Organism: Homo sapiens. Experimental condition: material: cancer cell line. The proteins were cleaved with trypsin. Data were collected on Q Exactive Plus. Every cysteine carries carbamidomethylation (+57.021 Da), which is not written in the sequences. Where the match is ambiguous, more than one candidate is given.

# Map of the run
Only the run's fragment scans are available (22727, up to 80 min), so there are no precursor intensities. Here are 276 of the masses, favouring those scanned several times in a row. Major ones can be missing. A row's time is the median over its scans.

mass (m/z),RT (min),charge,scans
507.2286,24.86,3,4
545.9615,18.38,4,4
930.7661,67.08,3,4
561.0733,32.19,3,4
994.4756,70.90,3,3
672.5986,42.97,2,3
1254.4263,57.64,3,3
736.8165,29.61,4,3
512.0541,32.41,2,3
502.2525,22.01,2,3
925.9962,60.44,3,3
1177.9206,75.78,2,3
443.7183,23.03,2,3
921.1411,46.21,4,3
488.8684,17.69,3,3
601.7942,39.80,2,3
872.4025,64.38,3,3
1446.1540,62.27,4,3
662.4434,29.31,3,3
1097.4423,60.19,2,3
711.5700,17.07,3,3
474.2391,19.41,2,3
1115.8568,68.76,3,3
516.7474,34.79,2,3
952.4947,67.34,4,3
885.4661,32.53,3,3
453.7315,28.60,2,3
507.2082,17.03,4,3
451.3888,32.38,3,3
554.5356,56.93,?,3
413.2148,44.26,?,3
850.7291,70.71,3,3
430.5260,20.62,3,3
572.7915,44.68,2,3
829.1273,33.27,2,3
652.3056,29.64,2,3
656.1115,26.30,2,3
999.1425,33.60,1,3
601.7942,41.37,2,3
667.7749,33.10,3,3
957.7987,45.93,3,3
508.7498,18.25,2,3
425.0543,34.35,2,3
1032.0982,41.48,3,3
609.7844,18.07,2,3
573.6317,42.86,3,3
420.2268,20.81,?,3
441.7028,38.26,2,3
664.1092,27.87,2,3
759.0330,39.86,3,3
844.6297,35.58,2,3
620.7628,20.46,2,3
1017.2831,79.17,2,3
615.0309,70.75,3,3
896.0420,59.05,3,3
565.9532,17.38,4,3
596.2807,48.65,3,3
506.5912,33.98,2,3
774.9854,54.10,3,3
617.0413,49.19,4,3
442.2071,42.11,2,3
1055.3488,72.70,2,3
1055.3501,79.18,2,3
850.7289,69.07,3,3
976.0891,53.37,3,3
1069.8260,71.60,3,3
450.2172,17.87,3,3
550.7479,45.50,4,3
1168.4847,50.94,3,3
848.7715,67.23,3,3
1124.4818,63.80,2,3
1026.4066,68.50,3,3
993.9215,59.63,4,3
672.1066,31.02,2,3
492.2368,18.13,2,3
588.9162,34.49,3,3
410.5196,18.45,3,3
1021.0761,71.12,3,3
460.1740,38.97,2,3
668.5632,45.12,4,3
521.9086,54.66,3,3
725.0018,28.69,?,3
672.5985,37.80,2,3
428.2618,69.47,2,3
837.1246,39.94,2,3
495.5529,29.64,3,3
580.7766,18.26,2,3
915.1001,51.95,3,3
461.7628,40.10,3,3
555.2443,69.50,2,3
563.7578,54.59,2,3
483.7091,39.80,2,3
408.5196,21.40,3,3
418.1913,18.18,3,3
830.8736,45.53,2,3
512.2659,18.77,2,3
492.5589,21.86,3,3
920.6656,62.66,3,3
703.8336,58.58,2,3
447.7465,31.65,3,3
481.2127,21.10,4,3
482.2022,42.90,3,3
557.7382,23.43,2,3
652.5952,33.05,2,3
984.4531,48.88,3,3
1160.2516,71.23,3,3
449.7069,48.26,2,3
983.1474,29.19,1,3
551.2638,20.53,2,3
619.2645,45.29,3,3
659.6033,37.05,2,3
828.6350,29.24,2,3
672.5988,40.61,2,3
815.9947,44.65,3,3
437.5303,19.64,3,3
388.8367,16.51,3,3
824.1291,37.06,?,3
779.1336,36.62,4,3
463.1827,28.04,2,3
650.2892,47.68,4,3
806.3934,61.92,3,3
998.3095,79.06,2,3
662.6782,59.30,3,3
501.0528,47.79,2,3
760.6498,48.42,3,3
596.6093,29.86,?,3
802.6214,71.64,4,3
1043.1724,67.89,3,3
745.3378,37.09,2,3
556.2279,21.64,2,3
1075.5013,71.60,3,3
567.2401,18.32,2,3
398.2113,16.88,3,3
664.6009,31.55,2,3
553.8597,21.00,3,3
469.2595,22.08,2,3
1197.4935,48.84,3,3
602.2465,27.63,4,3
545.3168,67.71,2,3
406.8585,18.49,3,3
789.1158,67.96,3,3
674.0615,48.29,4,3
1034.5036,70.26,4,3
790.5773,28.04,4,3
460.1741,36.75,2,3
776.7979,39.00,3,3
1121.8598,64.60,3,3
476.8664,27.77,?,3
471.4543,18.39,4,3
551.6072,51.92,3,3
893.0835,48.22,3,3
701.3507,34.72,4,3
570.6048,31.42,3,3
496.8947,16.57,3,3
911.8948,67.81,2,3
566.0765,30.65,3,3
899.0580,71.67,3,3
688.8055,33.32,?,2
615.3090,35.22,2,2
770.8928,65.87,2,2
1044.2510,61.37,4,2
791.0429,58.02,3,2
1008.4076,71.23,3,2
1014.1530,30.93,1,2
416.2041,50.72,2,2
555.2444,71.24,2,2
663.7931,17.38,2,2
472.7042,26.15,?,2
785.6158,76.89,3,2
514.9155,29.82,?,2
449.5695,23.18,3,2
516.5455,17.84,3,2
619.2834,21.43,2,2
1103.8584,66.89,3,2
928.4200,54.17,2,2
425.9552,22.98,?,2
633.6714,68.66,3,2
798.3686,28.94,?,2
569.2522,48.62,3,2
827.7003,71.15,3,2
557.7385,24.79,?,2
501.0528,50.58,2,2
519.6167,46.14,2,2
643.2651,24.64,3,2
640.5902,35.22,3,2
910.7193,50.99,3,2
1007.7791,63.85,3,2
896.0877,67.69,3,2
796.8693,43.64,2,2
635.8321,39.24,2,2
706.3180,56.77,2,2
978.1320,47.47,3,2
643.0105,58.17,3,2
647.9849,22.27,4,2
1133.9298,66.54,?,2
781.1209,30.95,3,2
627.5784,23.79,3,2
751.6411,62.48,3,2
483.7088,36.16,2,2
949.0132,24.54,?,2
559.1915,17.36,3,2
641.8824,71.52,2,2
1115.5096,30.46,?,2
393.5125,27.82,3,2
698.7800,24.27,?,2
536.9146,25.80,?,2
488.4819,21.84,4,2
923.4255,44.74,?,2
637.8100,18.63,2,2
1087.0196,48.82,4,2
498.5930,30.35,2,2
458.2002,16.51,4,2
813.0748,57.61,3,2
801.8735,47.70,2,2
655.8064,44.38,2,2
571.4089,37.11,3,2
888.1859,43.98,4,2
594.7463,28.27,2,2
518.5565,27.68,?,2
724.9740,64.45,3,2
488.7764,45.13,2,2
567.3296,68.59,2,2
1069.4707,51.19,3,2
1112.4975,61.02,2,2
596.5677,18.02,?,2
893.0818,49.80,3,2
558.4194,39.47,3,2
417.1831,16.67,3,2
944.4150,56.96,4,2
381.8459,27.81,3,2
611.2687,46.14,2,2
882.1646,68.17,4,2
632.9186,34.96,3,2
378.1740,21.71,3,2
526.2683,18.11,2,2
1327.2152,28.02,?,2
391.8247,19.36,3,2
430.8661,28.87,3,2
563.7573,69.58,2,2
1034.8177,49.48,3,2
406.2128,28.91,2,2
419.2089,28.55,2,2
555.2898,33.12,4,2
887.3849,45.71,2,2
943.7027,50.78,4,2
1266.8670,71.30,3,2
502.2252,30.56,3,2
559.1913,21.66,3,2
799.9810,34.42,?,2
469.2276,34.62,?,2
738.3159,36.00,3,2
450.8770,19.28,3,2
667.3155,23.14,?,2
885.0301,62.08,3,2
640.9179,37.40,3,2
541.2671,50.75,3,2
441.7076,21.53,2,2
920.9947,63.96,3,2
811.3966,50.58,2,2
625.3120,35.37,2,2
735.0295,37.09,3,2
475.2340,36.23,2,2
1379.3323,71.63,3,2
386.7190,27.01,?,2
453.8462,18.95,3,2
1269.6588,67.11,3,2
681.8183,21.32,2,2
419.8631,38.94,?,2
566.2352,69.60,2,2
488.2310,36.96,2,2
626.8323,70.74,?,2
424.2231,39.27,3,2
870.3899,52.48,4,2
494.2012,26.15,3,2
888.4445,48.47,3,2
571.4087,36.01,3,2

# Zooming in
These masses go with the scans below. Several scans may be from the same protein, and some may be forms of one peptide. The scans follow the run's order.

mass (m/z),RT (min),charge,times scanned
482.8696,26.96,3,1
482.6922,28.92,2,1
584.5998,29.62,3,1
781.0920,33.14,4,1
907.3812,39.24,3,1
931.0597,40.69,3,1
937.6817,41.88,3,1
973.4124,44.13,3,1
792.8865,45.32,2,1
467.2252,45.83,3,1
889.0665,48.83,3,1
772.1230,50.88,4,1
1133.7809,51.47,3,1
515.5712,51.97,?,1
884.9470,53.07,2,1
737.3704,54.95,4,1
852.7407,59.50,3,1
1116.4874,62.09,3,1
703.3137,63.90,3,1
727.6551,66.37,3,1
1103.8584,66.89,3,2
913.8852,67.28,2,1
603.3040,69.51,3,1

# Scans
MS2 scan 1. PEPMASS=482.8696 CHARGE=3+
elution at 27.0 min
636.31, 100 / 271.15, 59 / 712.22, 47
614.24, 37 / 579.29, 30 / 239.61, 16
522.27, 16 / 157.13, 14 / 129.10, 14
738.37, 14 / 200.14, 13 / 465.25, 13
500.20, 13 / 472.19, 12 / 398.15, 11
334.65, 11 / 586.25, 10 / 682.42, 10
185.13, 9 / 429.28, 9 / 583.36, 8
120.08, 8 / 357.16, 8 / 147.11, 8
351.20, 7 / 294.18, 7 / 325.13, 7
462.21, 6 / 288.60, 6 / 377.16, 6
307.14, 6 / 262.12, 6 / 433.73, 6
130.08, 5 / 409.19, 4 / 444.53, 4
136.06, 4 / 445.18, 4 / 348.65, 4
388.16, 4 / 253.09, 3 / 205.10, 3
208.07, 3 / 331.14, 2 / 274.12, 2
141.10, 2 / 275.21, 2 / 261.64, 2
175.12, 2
Plausible peptides:
1) RNS[+79.9663]CNVGGGGGGFK	0.99
From: 7SK snRNA methylphosphate capping enzyme (MEPCE, Q7L2J0)
Peak assignments:
120.08,imm(F)
129.10,y1-H2O
130.08,y1-NH3
147.11,y1
261.64,y6++
271.15,b2
294.18,y2
351.20,y3
357.16,b6-H3PO4++
465.25,y5
500.20,b4-H3PO4
522.27,y6
579.29,y7
614.24,b5-H3PO4
636.31,y8
712.22,b5

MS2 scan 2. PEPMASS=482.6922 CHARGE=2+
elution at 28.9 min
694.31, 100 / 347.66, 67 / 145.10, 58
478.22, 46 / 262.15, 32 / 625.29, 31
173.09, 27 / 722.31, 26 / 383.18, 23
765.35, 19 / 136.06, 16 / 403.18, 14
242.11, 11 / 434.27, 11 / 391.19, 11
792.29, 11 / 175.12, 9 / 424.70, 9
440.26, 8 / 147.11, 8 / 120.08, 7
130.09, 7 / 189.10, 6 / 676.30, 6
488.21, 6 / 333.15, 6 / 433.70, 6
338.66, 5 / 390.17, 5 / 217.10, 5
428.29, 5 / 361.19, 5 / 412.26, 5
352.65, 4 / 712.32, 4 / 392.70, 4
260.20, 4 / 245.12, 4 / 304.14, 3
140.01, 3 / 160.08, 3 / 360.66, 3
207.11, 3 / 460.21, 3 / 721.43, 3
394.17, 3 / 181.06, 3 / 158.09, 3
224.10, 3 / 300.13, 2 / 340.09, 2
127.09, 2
Plausible peptides:
1) TAS[+79.9663]FSESR	0.99
From: ATP-citrate synthase (ACLY, P53396)
Peak assignments:
120.08,imm(F)
145.10,a2
158.09,y1-NH3
173.09,b2
175.12,y1
242.11,b3-H3PO4
245.12,y2-NH3
262.15,y2
304.14,y5-H2O++
340.09,b3
347.66,y6-H3PO4++
383.18,y7-H3PO4++
391.19,y3
433.70,parent-H3PO4++
460.21,y4-H2O
478.22,y4
625.29,y5
694.31,y6-H3PO4
765.35,y7-H3PO4
792.29,y6

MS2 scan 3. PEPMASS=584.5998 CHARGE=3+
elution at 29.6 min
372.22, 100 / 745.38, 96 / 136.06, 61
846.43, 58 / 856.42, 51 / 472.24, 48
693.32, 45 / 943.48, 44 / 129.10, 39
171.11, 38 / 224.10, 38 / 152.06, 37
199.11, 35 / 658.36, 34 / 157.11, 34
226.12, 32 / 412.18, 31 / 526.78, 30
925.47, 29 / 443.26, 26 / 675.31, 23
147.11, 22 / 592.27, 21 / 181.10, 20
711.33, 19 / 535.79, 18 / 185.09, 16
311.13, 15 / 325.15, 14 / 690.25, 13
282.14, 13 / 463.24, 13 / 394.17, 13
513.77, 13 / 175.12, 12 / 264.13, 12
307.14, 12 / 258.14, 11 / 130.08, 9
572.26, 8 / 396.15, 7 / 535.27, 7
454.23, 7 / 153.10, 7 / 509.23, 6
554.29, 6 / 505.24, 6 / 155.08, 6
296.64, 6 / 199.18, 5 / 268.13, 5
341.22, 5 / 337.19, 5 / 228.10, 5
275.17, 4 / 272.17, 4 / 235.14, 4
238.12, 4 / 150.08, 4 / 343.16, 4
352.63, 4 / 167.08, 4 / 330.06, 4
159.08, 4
Plausible peptides:
1) S[+79.9663]PGSTPTTPTSSQAPQK	0.50
2) SPGS[+79.9663]TPTTPTSSQAPQK	0.25
3) SPGST[+79.9663]PTTPTSSQAPQK	0.20
The site of the modification is ambiguous.
From: Nuclear pore complex protein Nup214 (NUP214, P35658)
Peak assignments for the first candidate:
129.10,y1-H2O
130.08,y1-NH3
147.11,y1
155.08,PG internal
167.08,b2-H3PO4
171.11,TP-CO internal
181.10,TP-H2O internal
199.11,TP internal
224.10,b3-H3PO4
226.12,PQ internal
258.14,y2-NH3
275.17,y2
311.13,b4-H3PO4
343.16,PGST internal
372.22,y3
412.18,b5-H3PO4
443.26,y4
463.24,y9-H2O++
472.24,y9++
509.23,b6-H3PO4
554.29,y5-NH3
572.26,PTSSQA internal
658.36,y6
690.25,b7-H2O
711.33,b8-H3PO4
745.38,y7
846.43,y8
925.47,y9-H2O
943.48,y9

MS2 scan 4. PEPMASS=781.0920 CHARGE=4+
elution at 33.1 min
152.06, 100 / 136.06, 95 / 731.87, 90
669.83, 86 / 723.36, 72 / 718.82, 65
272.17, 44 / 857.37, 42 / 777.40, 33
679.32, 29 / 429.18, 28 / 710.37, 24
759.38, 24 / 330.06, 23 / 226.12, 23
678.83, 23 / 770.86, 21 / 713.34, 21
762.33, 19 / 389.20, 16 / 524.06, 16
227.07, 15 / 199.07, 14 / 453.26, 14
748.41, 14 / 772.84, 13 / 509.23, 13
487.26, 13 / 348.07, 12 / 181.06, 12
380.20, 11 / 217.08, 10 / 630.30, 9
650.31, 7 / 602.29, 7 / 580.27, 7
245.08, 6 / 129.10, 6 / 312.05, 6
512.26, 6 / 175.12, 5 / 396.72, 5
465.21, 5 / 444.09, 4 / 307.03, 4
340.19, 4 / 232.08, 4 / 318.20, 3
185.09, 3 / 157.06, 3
Plausible peptides:
1) EDPQARPLEGSSSEDSPPEGQAPPSHS[+79.9663]PR	0.75
2) EDPQARPLEGSSSEDSPPEGQAPPS[+79.9663]HSPR	0.15
The site of the modification is ambiguous.
From: General transcription factor 3C polypeptide 1 (GTF3C1, Q12789)
Peak assignments for the first candidate:
175.12,y1
217.08,a2
227.07,b2-H2O
245.08,b2
272.17,y2
340.19,PLE internal
380.20,y7-H3PO4++
429.18,y7++
453.26,PQAR internal
509.23,PPEGQ internal
580.27,PPEGQA internal
669.83,y13-H3PO4++
713.34,y14-H3PO4++
718.82,y13++
759.38,y7-H3PO4
762.33,y14++
770.86,y15-H3PO4++
857.37,y7

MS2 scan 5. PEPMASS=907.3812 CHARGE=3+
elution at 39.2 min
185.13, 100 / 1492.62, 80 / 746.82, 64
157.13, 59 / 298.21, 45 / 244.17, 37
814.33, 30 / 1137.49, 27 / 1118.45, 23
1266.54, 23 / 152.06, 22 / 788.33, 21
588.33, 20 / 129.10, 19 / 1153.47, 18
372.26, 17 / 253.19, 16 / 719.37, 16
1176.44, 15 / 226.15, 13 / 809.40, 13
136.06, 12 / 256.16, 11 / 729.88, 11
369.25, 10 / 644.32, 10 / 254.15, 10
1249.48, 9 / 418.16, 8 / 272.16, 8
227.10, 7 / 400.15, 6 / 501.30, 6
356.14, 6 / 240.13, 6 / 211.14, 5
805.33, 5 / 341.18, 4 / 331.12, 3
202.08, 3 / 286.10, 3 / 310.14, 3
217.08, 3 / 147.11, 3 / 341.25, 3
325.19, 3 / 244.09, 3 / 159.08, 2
Plausible peptides:
1) LALASSENSSST[+79.9663]PEECEEMSEKPK	0.70
2) LALASSENSS[+79.9663]STPEECEEMSEKPK	0.05
3) LALASSENS[+79.9663]SSTPEECEEMSEKPK	0.05
4) LALASS[+79.9663]ENSSSTPEECEEMSEKPK	0.05
The site of the modification is ambiguous.
From: Nucleolar protein 56 (NOP56, O00567)
Peak assignments for the first candidate:
129.10,y1-H2O
147.11,y1
157.13,a2
159.08,AS internal
185.13,b2
202.08,NS internal
217.08,SE internal
226.15,y2-H2O
227.10,PE internal
244.09,EN internal
244.17,y2
254.15,LAS-H2O internal
256.16,ALA internal
272.16,LAS internal
298.21,b3
331.12,SEN internal
341.25,a4
356.14,PEE internal
369.25,b4
372.26,y3
418.16,SSEN internal
501.30,y4
588.33,y5
719.37,y6
746.82,y12++
788.33,y13-H3PO4++
1137.49,y9
1176.44,y20++
1266.54,y10
1492.62,y12

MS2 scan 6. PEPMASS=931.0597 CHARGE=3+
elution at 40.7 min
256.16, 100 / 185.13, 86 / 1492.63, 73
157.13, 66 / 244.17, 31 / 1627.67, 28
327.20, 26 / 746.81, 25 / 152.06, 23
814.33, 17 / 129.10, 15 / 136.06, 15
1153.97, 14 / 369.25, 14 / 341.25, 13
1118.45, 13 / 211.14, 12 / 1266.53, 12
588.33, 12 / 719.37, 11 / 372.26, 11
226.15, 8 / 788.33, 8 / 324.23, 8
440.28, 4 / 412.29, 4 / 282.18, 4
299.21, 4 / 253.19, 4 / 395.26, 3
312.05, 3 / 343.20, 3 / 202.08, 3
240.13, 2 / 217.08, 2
Plausible peptides:
1) ALALASSENSSST[+79.9663]PEECEEMSEKPK	0.45
2) ALALASS[+79.9663]ENSSSTPEECEEMSEKPK	0.10
3) ALALASSENSS[+79.9663]STPEECEEMSEKPK	0.10
4) ALALASSENS[+79.9663]SSTPEECEEMSEKPK	0.10
The site of the modification is ambiguous.
From: Nucleolar protein 56 (NOP56, O00567), if the peptide is right
Peak assignments for the first candidate:
129.10,y1-H2O
157.13,a2
185.13,b2
202.08,NS internal
217.08,SE internal
226.15,y2-H2O
244.17,y2
256.16,b3
341.25,a4
343.20,ALAS internal
369.25,b4
372.26,y3
412.29,a5
440.28,b5
588.33,y5
719.37,y6
746.81,y12++
788.33,y13-H3PO4++
1266.53,y10
1492.63,y12

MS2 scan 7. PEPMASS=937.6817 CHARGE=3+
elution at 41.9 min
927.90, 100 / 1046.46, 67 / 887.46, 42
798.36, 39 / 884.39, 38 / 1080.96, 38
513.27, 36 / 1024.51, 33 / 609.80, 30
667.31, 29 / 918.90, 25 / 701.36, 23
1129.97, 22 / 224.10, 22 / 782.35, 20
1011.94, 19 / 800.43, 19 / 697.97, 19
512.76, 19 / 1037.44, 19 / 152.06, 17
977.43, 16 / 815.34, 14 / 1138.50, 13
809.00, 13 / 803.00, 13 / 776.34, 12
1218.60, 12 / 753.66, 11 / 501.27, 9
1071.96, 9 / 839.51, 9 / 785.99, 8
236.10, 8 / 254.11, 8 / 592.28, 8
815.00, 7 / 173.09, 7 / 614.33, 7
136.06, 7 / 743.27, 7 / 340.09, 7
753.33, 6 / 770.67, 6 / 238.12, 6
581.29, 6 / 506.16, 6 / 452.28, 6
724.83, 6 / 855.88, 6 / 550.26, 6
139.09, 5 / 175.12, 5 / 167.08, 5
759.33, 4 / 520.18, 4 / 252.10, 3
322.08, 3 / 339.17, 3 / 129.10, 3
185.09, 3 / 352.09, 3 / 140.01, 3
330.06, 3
Plausible peptides:
1) ATS[+79.9663]PS[+79.9663]SS[+79.9663]VSGDFDDGHHSVSTPGPSR	0.60
2) ATS[+79.9663]PSS[+79.9663]S[+79.9663]VSGDFDDGHHSVSTPGPSR	0.20
3) ATS[+79.9663]PS[+79.9663]S[+79.9663]SVSGDFDDGHHSVSTPGPSR	0.15
The site of the modification is ambiguous.
From: Protein polybromo-1 (PBRM1, Q86U86)
Peak assignments for the first candidate:
167.08,PS-H2O internal
173.09,b2
175.12,y1
185.09,PS internal
322.08,b3-H2O
339.17,b4-H3PO4
340.09,b3
352.09,PS[+79.9663]S internal
506.16,b5-H3PO4
512.76,y10++
513.27,y5
581.29,y11++
609.80,y12++
614.33,y6
667.31,y13++
701.36,y7
724.83,y14++
798.36,y15++
800.43,y8
855.88,y16++
884.39,y17++
887.46,y9
918.90,y18-H2O++
927.90,y18++
977.43,y19++
1011.94,y20-H3PO4++
1024.51,y10
1218.60,y12

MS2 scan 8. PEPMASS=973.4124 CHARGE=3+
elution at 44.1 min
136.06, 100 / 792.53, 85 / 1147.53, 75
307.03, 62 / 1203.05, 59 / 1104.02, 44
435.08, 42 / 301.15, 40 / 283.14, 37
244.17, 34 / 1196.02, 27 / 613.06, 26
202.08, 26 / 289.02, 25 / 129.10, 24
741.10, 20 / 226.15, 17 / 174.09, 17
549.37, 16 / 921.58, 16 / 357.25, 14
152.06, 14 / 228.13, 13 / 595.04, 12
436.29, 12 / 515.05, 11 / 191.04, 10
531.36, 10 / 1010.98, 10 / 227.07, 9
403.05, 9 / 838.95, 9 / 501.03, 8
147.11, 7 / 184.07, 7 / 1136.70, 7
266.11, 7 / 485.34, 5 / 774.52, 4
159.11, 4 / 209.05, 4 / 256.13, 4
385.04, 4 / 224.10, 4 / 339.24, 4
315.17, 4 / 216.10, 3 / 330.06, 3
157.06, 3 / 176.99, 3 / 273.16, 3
Plausible peptides:
1) NSVQS[+79.9663]GES[+79.9663]DSDEEEESKEPPIKLPK	0.35
2) NSVQS[+79.9663]GESDS[+79.9663]DEEEESKEPPIKLPK	0.25
3) NSVQSGES[+79.9663]DS[+79.9663]DEEEESKEPPIKLPK	0.20
The site of the modification is ambiguous.
From: E3 ubiquitin-protein ligase MYCBP2 (MYCBP2, O75592), if the peptide is right
Peak assignments for the first candidate:
129.10,y1-H2O
147.11,y1
174.09,a2
184.07,b2-H2O
202.08,b2
226.15,y2-H2O
244.17,y2
273.16,a3
283.14,b3-H2O
301.15,b3
315.17,SVQ internal
339.24,y3-H2O
357.25,y3
436.29,PPIK internal
485.34,y4
549.37,PPIKL internal
792.53,y7
921.58,y8
1136.70,y10

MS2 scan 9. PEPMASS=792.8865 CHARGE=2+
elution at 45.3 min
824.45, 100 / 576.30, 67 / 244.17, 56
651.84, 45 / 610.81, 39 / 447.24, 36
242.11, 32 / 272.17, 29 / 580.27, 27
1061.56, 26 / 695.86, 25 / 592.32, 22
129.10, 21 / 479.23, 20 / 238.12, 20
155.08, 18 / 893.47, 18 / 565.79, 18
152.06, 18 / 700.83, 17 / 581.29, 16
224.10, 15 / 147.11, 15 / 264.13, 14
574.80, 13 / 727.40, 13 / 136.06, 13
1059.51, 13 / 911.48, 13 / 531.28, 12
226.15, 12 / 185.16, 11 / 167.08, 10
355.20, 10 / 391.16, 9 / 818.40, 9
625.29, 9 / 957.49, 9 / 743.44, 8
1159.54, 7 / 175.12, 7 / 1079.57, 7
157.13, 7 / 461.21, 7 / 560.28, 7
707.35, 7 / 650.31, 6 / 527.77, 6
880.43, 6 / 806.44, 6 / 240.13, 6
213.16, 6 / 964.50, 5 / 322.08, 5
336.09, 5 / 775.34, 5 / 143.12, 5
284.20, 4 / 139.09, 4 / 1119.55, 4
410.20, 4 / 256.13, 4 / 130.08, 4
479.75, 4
Plausible peptides:
1) LAPGSPAS[+79.9663]PPGSLEPK	0.99
From: Bromodomain-containing protein 2 (BRD2, P25440)
Peak assignments:
129.10,y1-H2O
147.11,y1
155.08,PG internal
157.13,a2
224.10,PGS-H2O internal
226.15,y2-H2O
238.12,SPA-H2O internal
242.11,PGS internal
244.17,y2
256.13,SPA internal
336.09,PAS[+79.9663] internal
355.20,y3-H2O
410.20,PGSPA internal
447.24,y9-H3PO4++
531.28,y11-H3PO4++
574.80,y12-H3PO4++
580.27,y11++
581.29,PPGSLE internal
651.84,y14-H3PO4++
700.83,y14++
727.40,y7
806.44,y8-H2O
824.45,y8
893.47,y9-H3PO4
964.50,y10-H3PO4
1061.56,y11-H3PO4
1159.54,y11

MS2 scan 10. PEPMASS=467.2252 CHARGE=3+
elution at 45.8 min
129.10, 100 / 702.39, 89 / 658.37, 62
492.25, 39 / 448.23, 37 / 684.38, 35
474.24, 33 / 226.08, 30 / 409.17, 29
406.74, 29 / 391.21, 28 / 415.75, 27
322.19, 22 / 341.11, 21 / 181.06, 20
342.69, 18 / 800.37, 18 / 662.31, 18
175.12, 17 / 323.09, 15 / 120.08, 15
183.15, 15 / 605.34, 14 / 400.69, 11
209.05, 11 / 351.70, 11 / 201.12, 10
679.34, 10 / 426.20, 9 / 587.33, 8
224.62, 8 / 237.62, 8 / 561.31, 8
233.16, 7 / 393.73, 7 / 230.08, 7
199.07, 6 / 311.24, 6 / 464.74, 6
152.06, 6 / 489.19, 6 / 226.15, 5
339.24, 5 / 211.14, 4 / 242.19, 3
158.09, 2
Plausible peptides:
1) ENDIKPLTS[+79.9663]FR	0.99
From: Delta(14)-sterol reductase LBR (LBR, Q14739)
Peak assignments:
120.08,imm(F)
158.09,y1-NH3
175.12,y1
183.15,PL-CO internal
211.14,PL internal
226.08,b2-H2O
226.15,KP internal
230.08,ND internal
242.19,IK internal
322.19,y2
339.24,IKP internal
341.11,b3-H2O
351.70,y6-H3PO4++
391.21,y3-H3PO4
400.69,y6++
415.75,y7-H3PO4++
464.74,y7++
489.19,y3
492.25,y4-H3PO4
605.34,y5-H3PO4
679.34,b6-H2O
702.39,y6-H3PO4
800.37,y6

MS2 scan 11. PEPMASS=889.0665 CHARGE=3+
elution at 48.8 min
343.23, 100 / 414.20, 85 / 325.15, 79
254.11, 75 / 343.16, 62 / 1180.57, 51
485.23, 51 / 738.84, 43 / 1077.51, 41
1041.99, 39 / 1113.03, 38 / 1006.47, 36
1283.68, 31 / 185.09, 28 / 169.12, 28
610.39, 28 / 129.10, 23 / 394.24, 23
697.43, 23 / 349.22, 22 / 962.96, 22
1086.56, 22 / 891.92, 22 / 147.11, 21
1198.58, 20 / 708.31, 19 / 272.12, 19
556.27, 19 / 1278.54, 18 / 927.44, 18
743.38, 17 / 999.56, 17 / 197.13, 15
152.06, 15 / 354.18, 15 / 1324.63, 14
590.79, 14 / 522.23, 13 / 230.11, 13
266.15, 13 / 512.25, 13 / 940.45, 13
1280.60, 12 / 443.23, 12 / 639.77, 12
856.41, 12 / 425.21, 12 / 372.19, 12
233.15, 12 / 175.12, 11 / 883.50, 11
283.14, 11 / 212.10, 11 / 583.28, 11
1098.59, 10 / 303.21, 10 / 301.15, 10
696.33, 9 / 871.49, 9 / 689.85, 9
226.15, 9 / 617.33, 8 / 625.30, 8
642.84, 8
Plausible peptides:
1) [+42.0106]-AASAAAASAAAASAASGSPGPGEGS[+79.9663]AGGEKR	0.99
From: Transcription intermediary factor 1-beta (TRIM28, Q13263)
Peak assignments:
175.12,y1
185.09,b2
212.10,GPG internal
230.11,ASA internal
254.11,b3-H2O
272.12,b3
303.21,y2
325.15,b4-H2O
343.16,b4
372.19,GGEK internal
414.20,b5
485.23,b6
556.27,b7
590.79,y13-H3PO4++
617.33,y6
625.30,b8-H2O
639.77,y13++
696.33,b9-H2O
743.38,y8-H3PO4
856.41,b11
891.92,y21-H3PO4++
927.44,b12
962.96,y23-H3PO4++
1006.47,y24-H3PO4++
1041.99,y25-H3PO4++
1077.51,y26-H3PO4++
1113.03,y27-H3PO4++
1180.57,y13-H3PO4
1278.54,y13
1324.63,y15-H3PO4

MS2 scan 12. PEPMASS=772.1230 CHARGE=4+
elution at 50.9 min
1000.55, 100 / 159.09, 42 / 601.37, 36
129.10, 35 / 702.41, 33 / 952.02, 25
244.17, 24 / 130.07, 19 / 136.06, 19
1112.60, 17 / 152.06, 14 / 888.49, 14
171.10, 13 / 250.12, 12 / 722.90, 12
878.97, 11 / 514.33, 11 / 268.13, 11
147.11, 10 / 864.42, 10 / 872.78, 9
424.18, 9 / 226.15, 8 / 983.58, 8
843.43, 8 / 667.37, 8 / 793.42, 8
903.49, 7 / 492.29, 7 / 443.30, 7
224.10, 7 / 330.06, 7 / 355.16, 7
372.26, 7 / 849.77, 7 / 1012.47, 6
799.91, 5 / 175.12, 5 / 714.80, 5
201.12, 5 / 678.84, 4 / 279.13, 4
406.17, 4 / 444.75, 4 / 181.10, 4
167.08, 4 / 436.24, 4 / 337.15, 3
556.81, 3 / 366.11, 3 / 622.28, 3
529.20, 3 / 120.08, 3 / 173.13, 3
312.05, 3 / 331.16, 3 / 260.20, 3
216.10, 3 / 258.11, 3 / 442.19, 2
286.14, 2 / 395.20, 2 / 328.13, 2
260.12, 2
Plausible peptides:
1) SS[+79.9663]PTSPTSCTPPPRPPVLEEWTSAAKPK	0.35
2) SSPTS[+79.9663]PTSCTPPPRPPVLEEWTSAAKPK	0.20
3) SSPTSPTSCT[+79.9663]PPPRPPVLEEWTSAAKPK	0.10
4) S[+79.9663]SPTSPTSCTPPPRPPVLEEWTSAAKPK	0.10
The site of the modification is ambiguous.
From: RAS guanyl-releasing protein 2 (RASGRP2, Q7LDG7), if the peptide is right
Peak assignments for the first candidate:
129.10,y1-H2O
159.09,imm(W)
226.15,y2-H2O
244.17,y2
260.12,TSA internal
268.13,PTS-H2O internal
286.14,PTS internal
331.16,TSAA internal
355.16,b4-H3PO4
366.11,S[+79.9663]PT internal
372.26,y3
436.24,y8-NH3++
442.19,b5-H3PO4
443.30,y4
444.75,y8++
514.33,y5
601.37,y6
667.37,y18+++
702.41,y7
888.49,y8
903.49,y16++
952.02,y17++
1000.55,y18++

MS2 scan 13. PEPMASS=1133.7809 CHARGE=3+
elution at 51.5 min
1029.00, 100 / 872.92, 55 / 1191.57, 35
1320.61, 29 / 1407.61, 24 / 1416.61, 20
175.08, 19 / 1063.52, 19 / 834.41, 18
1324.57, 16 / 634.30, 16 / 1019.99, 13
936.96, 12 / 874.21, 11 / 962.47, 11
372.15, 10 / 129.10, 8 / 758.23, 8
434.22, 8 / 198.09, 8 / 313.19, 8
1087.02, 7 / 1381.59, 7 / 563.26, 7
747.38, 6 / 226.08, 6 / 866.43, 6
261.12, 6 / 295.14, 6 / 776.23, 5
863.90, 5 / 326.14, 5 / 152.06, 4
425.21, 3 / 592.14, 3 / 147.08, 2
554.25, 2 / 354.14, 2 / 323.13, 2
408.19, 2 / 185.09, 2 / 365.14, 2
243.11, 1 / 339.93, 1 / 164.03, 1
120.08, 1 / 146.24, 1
Plausible peptides:
1) SS[+79.9663]SQPSSCCS[+79.9663]DPSKPGGNVEGATQSLAEQMR	0.10
2) SS[+79.9663]SQPSS[+79.9663]CCSDPSKPGGNVEGATQSLAEQMR	0.10
3) S[+79.9663]SSQPSS[+79.9663]CCSDPSKPGGNVEGATQSLAEQMR	0.10
4) SSS[+79.9663]QPSSCCS[+79.9663]DPSKPGGNVEGATQSLAEQMR	0.10
The site of the modification is ambiguous.
From: Sequestosome-1 (SQSTM1, Q13501), if the peptide is right
Peak assignments for the first candidate:
185.09,PS internal
313.19,PSK internal
326.14,PGGN internal
372.15,b4-H3PO4
425.21,PGGNV internal
434.22,y3
554.25,PGGNVE internal
563.26,y4
634.30,y5
747.38,y6
834.41,y7
863.90,y17-H2O++
872.92,y17++
936.96,y18++
962.47,y8
1019.99,y20-H2O++
1029.00,y20++
1063.52,y9
1191.57,y11
1320.61,y12
1324.57,y25-H3PO4++
1416.61,y27-H3PO4++

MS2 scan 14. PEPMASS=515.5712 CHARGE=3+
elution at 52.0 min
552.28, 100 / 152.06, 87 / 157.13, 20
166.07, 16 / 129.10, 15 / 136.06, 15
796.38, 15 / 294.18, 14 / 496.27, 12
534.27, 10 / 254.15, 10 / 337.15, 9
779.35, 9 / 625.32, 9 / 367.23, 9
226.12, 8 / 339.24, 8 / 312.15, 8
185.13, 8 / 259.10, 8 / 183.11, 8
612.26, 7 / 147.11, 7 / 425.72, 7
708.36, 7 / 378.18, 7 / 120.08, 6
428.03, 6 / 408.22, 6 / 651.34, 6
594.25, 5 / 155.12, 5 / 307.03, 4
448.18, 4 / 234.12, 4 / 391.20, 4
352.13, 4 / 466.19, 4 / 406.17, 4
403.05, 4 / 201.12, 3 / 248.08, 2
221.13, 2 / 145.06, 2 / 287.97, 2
Plausible peptides:
1) ALS[+79.9663]LEENGVGSNFK	0.99
From: Dedicator of cytokinesis protein 8 (DOCK8, Q8NF50)
Peak assignments:
120.08,imm(F)
129.10,y1-H2O
145.06,GS internal
147.11,y1
157.13,a2
185.13,b2
254.15,b3-H3PO4
259.10,GSN internal
294.18,y2
352.13,b3
367.23,b4-H3PO4
391.20,y3-NH3
406.17,GSNF internal
408.22,y3
496.27,b5-H3PO4
534.27,y5-H2O
552.28,y5
594.25,b5
625.32,b6-H3PO4
651.34,y6
708.36,y7
796.38,b8-H3PO4

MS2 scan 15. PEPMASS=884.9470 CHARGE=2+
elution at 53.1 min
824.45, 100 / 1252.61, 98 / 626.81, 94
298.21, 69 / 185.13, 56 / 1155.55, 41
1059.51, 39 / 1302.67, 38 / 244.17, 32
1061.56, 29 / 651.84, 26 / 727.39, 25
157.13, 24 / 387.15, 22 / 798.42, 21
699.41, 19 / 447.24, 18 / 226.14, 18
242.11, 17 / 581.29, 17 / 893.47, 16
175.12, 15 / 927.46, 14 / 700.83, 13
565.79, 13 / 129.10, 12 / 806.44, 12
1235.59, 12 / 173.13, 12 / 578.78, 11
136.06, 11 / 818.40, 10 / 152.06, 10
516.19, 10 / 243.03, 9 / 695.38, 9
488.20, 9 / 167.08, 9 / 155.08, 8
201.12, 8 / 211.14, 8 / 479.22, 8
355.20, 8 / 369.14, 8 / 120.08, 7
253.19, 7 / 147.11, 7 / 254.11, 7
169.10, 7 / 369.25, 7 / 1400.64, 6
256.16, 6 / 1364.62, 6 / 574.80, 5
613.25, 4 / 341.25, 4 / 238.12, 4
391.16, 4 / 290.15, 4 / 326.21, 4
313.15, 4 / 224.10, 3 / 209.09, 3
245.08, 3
Compared with scan 9, this peptide measures about 184.12 Da heavier. Shared peaks include that scan's y1, y2, y7, y8 and y14++.
Plausible peptides:
1) AILAPGSPAS[+79.9663]PPGSLEPK	0.95
From: Bromodomain-containing protein 2 (BRD2, P25440)
Peak assignments:
129.10,y1-H2O
147.11,y1
155.08,PG internal
157.13,a2
169.10,AP internal
173.13,SL-CO internal
185.13,b2
201.12,SL internal
224.10,PGS-H2O internal
242.11,PGS internal
244.17,y2
298.21,b3
313.15,APGS internal
341.25,a4
355.20,y3-H2O
369.25,b4
447.24,y9-H3PO4++
574.80,y12-H3PO4++
581.29,PPGSLE internal
651.84,y14-H3PO4++
700.83,y14++
727.39,y7
806.44,y8-H2O
824.45,y8
893.47,y9-H3PO4
1061.56,y11-H3PO4
1302.67,y14-H3PO4
1400.64,y14

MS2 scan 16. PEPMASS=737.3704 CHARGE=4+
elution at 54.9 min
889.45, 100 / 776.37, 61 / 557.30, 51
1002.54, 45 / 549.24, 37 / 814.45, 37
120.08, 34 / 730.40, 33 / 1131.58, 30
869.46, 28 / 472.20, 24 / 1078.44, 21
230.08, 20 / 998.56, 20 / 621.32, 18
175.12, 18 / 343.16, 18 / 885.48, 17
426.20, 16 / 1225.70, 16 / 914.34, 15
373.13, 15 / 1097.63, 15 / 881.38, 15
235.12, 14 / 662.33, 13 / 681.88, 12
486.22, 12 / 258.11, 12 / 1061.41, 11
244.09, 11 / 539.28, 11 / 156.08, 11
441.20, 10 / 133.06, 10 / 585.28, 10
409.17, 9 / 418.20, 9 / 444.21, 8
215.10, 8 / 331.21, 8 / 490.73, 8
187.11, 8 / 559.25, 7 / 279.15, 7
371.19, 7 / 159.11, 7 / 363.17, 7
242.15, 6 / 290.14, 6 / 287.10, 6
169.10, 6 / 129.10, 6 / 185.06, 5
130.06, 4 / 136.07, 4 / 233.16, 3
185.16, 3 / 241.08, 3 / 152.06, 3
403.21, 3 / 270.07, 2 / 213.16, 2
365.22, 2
Plausible peptides:
1) S[+79.9663]PNREWEVLQPAPHQVITNLPEGVR	0.99
From: Nuclear receptor corepressor 1 (NCOR1, O75376)
Peak assignments:
175.12,y1
279.15,y5++
331.21,y3
363.17,PHQ internal
403.21,PAPH internal
441.20,b7-H3PO4++
490.73,b8-H3PO4++
557.30,y5
681.88,y12++
730.40,y13++
814.45,y15++
869.46,y16-H2O++
881.38,b7-H3PO4
885.48,y8
998.56,y9
1061.41,b8-NH3
1078.44,b8
1097.63,y10
1225.70,y11

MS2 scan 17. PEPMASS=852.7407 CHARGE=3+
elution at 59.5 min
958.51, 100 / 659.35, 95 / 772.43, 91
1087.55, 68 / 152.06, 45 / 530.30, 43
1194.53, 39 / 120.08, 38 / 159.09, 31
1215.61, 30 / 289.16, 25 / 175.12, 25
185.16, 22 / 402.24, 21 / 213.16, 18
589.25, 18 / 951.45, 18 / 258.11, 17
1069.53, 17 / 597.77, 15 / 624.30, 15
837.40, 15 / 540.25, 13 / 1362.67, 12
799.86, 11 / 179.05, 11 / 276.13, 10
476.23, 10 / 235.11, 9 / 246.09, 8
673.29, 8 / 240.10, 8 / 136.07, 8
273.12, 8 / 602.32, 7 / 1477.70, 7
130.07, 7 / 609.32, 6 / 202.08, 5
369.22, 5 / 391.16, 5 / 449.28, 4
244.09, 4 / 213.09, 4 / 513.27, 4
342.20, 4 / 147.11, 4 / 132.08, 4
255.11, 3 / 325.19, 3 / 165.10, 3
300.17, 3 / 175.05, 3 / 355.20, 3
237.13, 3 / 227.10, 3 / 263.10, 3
Plausible peptides:
1) IVVHCNNNQDFQEWLEQLNR	0.99
From: Rho guanine nucleotide exchange factor 6 (ARHGEF6, Q15052)
Peak assignments:
120.08,imm(F)
159.09,imm(W)
175.12,y1
185.16,a2
213.16,b2
235.11,DF-CO internal
237.13,VH internal
240.10,QE-H2O internal
244.09,QD internal
258.11,QE internal
263.10,DF internal
276.13,FQ internal
289.16,y2
300.17,WL internal
391.16,QDF internal
402.24,y3
449.28,b4
476.23,b8++
513.27,y4-NH3
530.30,y4
540.25,b9++
589.25,b10-NH3++
597.77,b10++
609.32,b5
659.35,y5
772.43,y6
799.86,b13++
837.40,b7
951.45,b8
958.51,y7
1069.53,y8-H2O
1087.55,y8
1194.53,b10
1215.61,y9
1362.67,y10
1477.70,y11

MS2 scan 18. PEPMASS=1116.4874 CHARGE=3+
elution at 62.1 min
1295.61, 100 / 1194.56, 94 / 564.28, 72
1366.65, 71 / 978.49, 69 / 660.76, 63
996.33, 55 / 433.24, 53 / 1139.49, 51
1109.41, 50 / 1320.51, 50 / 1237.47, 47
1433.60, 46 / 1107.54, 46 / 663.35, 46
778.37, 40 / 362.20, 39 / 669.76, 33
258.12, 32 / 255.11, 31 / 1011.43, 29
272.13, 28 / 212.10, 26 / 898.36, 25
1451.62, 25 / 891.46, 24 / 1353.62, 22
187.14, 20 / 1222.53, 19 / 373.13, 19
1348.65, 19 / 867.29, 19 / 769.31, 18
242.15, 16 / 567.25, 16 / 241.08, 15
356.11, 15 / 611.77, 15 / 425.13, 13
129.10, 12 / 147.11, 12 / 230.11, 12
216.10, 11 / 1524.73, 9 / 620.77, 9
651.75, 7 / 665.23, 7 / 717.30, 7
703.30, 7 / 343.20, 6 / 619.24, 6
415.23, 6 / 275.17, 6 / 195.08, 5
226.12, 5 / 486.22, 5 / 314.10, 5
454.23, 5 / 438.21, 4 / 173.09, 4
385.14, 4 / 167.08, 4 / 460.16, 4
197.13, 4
Plausible peptides:
1) DRPS[+79.9663]ESDELQTIQEDSAATSESLDVMASQK	0.90
2) DRPSES[+79.9663]DELQTIQEDSAATSESLDVMASQK	0.10
The site of the modification is ambiguous.
From: Myelin basic protein (MBP, P02686)
Peak assignments for the first candidate:
129.10,y1-H2O
147.11,y1
173.09,y3-NH3++
212.10,QT-H2O internal
216.10,SQ internal
230.11,QT internal
242.15,LQ internal
255.11,b2-NH3
272.13,b2
275.17,y2
343.20,LQT internal
362.20,y3
373.13,QED internal
415.23,y4-H2O
433.24,y4
438.21,b4-H3PO4
460.16,QEDS internal
486.22,DELQ internal
564.28,y5
567.25,b5-H3PO4
619.24,b10++
620.77,b11-H3PO4++
660.76,b11-H2O++
663.35,y6
665.23,b5
669.76,b11++
717.30,b12-H2O++
769.31,b7-H3PO4
778.37,y7
867.29,b7
891.46,y8
978.49,y9
996.33,b8
1011.43,b9-H3PO4
1107.54,y10
1109.41,b9
1139.49,b10-H3PO4
1194.56,y11
1237.47,b10
1295.61,y12
1320.51,b11-H2O
1348.65,y13-H2O
1353.62,b12-H3PO4
1366.65,y13
1433.60,b12-H2O
1451.62,b12

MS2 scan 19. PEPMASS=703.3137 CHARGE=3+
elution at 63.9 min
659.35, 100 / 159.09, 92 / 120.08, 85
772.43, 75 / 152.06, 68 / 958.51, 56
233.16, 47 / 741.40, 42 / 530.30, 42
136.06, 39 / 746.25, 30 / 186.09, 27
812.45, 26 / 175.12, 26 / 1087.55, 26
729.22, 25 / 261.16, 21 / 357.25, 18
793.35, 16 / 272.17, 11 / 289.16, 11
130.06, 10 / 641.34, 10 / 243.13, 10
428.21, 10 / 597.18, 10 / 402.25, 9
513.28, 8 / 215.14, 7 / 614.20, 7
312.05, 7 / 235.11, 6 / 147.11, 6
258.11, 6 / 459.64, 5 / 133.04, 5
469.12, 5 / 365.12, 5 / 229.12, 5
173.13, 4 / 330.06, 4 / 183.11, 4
Relative to scan 17, this peptide measures about 448.28 Da lighter. Recurring here: that scan's y1, y2, y3, y4, y5, y6, y7 and y8. Moved by the same mass: that scan's b10 to 746.25 (b6 here).
Plausible peptides:
1) CNNNQDFQEWLEQLNR	0.99
From: Rho guanine nucleotide exchange factor 6 (ARHGEF6, Q15052)
Peak assignments:
120.08,imm(F)
133.04,a1
159.09,imm(W)
175.12,y1
215.14,LE-CO internal
243.13,LE internal
289.16,y2
402.25,y3
513.28,y4-NH3
530.30,y4
614.20,b5-NH3
641.34,y5-H2O
659.35,y5
729.22,b6-NH3
746.25,b6
772.43,y6
958.51,y7
1087.55,y8

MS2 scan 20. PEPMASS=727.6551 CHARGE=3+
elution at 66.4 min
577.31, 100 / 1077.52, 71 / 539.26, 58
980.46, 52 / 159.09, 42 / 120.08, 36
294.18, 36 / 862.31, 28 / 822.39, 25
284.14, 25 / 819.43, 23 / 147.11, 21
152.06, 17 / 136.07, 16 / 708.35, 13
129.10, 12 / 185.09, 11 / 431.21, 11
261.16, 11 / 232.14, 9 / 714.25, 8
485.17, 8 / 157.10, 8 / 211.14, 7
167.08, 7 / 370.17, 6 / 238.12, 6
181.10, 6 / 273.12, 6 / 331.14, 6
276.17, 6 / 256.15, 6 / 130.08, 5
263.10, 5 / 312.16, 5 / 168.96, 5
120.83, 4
Plausible peptides: no reliable match

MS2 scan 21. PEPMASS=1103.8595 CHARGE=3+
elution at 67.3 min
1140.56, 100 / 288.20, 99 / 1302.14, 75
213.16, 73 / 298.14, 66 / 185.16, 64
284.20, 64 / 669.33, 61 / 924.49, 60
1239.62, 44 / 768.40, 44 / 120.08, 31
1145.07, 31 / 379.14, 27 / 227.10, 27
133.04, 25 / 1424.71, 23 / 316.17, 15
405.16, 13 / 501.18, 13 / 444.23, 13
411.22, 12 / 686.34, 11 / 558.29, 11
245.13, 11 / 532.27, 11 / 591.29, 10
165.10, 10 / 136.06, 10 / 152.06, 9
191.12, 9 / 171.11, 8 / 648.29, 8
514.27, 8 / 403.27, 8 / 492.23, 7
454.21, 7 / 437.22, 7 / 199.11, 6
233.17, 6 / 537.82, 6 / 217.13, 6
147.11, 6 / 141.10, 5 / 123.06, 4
Plausible peptides:
1) LVAFCPFAS[+79.9663]SQVALENANAVSEGVVHEDLR	0.50
2) LVAFCPFASS[+79.9663]QVALENANAVSEGVVHEDLR	0.40
The site of the modification is ambiguous.
From: Nucleolar protein 56 (NOP56, O00567)
Peak assignments for the first candidate:
120.08,imm(F)
133.04,imm(C(cam))
171.11,VA internal
185.16,a2
213.16,b2
217.13,PF-CO internal
245.13,PF internal
284.20,b3
288.20,y2
316.17,PFA internal
379.14,AFC internal
405.16,FCP internal
514.27,y4-H2O
532.27,y4
591.29,b5
669.33,y5
768.40,y6
924.49,y8
1140.56,y10
1239.62,y11
1424.71,y13

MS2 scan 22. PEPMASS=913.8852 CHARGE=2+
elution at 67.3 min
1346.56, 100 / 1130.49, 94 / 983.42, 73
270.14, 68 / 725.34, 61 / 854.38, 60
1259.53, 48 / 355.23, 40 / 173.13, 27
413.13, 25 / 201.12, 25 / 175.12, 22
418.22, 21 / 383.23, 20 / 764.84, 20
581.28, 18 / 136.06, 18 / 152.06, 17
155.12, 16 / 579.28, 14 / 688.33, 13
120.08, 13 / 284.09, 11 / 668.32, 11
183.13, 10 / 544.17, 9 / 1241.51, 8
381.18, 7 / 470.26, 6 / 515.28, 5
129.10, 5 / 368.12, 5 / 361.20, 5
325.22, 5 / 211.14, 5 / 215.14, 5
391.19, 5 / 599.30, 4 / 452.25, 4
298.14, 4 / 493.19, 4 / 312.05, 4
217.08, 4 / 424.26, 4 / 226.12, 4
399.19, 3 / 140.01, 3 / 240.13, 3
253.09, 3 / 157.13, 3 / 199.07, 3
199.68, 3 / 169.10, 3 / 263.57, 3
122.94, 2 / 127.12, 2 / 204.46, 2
Plausible peptides:
1) SLS[+79.9663]LSEFEEGSYGWR	0.99
From: Solute carrier organic anion transporter family member 4C1 (SLCO4C1, Q6ZQN7)
Peak assignments:
120.08,imm(F)
173.13,a2
175.12,y1
199.07,SE-H2O internal
201.12,b2
217.08,SE internal
270.14,b3-H3PO4
361.20,y2
368.12,b3
383.23,b4-H3PO4
418.22,y3
470.26,b5-H3PO4
493.19,SEFE internal
581.28,y4
599.30,b6-H3PO4
668.32,y5
725.34,y6
764.84,y13-H3PO4++
854.38,y7
983.42,y8
1130.49,y9
1241.51,y10-H2O
1259.53,y10
1346.56,y11

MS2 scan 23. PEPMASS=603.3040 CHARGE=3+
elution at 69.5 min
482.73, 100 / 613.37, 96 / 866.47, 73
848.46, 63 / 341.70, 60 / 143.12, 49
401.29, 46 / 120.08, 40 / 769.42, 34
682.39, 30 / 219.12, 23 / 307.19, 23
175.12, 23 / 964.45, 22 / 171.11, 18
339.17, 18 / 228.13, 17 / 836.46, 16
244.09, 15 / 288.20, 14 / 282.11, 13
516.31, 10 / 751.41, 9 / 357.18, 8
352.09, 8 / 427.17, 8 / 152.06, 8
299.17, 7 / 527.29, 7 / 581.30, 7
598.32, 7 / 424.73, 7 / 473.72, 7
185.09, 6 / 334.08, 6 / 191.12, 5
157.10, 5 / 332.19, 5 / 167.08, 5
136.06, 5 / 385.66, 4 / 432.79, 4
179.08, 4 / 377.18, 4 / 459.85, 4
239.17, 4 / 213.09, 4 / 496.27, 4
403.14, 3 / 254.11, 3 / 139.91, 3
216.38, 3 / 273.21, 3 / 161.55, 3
Plausible peptides:
1) GIENLAFVPSS[+79.9663]PDILR	0.98
From: Solute carrier organic anion transporter family member 4C1 (SLCO4C1, Q6ZQN7)
Peak assignments:
120.08,imm(F)
143.12,a2
157.10,PS-CO internal
167.08,PS-H2O internal
171.11,b2
175.12,y1
185.09,PS internal
213.09,PD internal
228.13,NL internal
244.09,EN internal
288.20,y2
299.17,NLA internal
307.19,y5++
332.19,LAF internal
334.08,PSS[+79.9663]-H2O internal
339.17,IEN-H2O internal
341.70,y6-H3PO4++
352.09,PSS[+79.9663] internal
357.18,IEN internal
401.29,y3
473.72,y8-H2O++
482.73,y8++
516.31,y4
527.29,b5
581.30,b6-NH3
598.32,b6
613.37,y5
682.39,y6-H3PO4
769.42,y7-H3PO4
866.47,y8-H3PO4
964.45,y8

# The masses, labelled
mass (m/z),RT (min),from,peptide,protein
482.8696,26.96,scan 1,RNS[+79.9663]CNVGGGGGGFK,MEPCE
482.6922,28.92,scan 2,TAS[+79.9663]FSESR,ACLY
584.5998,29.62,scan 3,S[+79.9663]PGSTPTTPTSSQAPQK (site uncertain),NUP214
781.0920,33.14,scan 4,EDPQARPLEGSSSEDSPPEGQAPPSHS[+79.9663]PR (site uncertain),GTF3C1
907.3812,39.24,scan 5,LALASSENSSST[+79.9663]PEECEEMSEKPK (site uncertain),NOP56
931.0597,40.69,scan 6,ALALASSENSSST[+79.9663]PEECEEMSEKPK (only a guess),"NOP56, if the peptide is right"
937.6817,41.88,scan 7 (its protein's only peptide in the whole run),ATS[+79.9663]PS[+79.9663]SS[+79.9663]VSGDFDDGHHSVSTPGPSR (site uncertain),PBRM1 (rests on one peptide)
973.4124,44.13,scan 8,NSVQS[+79.9663]GES[+79.9663]DSDEEEESKEPPIKLPK (only a guess),"MYCBP2, if the peptide is right"
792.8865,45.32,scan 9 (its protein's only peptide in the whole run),LAPGSPAS[+79.9663]PPGSLEPK,BRD2 (rests on one peptide)
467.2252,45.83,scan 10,ENDIKPLTS[+79.9663]FR,LBR
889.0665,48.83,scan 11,[+42.0106]-AASAAAASAAAASAASGSPGPGEGS[+79.9663]AGGEKR,TRIM28
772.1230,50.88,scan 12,SS[+79.9663]PTSPTSCTPPPRPPVLEEWTSAAKPK (only a guess),"RASGRP2, if the peptide is right"
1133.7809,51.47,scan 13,SS[+79.9663]SQPSSCCS[+79.9663]DPSKPGGNVEGATQSLAEQMR (only a guess),"SQSTM1, if the peptide is right"
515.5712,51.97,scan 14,ALS[+79.9663]LEENGVGSNFK,DOCK8
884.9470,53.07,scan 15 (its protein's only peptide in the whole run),AILAPGSPAS[+79.9663]PPGSLEPK,BRD2 (rests on one peptide)
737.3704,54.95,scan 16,S[+79.9663]PNREWEVLQPAPHQVITNLPEGVR,NCOR1
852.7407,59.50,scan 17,IVVHCNNNQDFQEWLEQLNR,ARHGEF6
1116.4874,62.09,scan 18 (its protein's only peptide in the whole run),DRPS[+79.9663]ESDELQTIQEDSAATSESLDVMASQK (site uncertain),MBP (rests on one peptide)
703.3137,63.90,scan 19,CNNNQDFQEWLEQLNR,ARHGEF6
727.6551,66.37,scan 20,unlabelled,-
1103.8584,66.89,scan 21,LVAFCPFAS[+79.9663]SQVALENANAVSEGVVHEDLR (site uncertain),NOP56
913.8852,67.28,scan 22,SLS[+79.9663]LSEFEEGSYGWR,SLCO4C1
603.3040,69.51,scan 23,GIENLAFVPSS[+79.9663]PDILR,SLCO4C1

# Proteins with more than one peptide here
- Scans 5 and 21: 2 peptides of Nucleolar protein 56 (NOP56, O00567). These scans cover residues 48-77 and 457-480 of its 594 residues. Scan 6 may belong here too.
- Scans 9 and 15: 2 peptides of Bromodomain-containing protein 2 (BRD2, P25440). These scans cover residues 292-309 of its 801 residues.
- Scans 17 and 19: 2 peptides of Rho guanine nucleotide exchange factor 6 (ARHGEF6, Q15052). These scans cover residues 526-545 of its 776 residues.
- Scans 22 and 23: 2 peptides of Solute carrier organic anion transporter family member 4C1 (SLCO4C1, Q6ZQN7). These scans cover residues 6-21 and 77-91 of its 724 residues.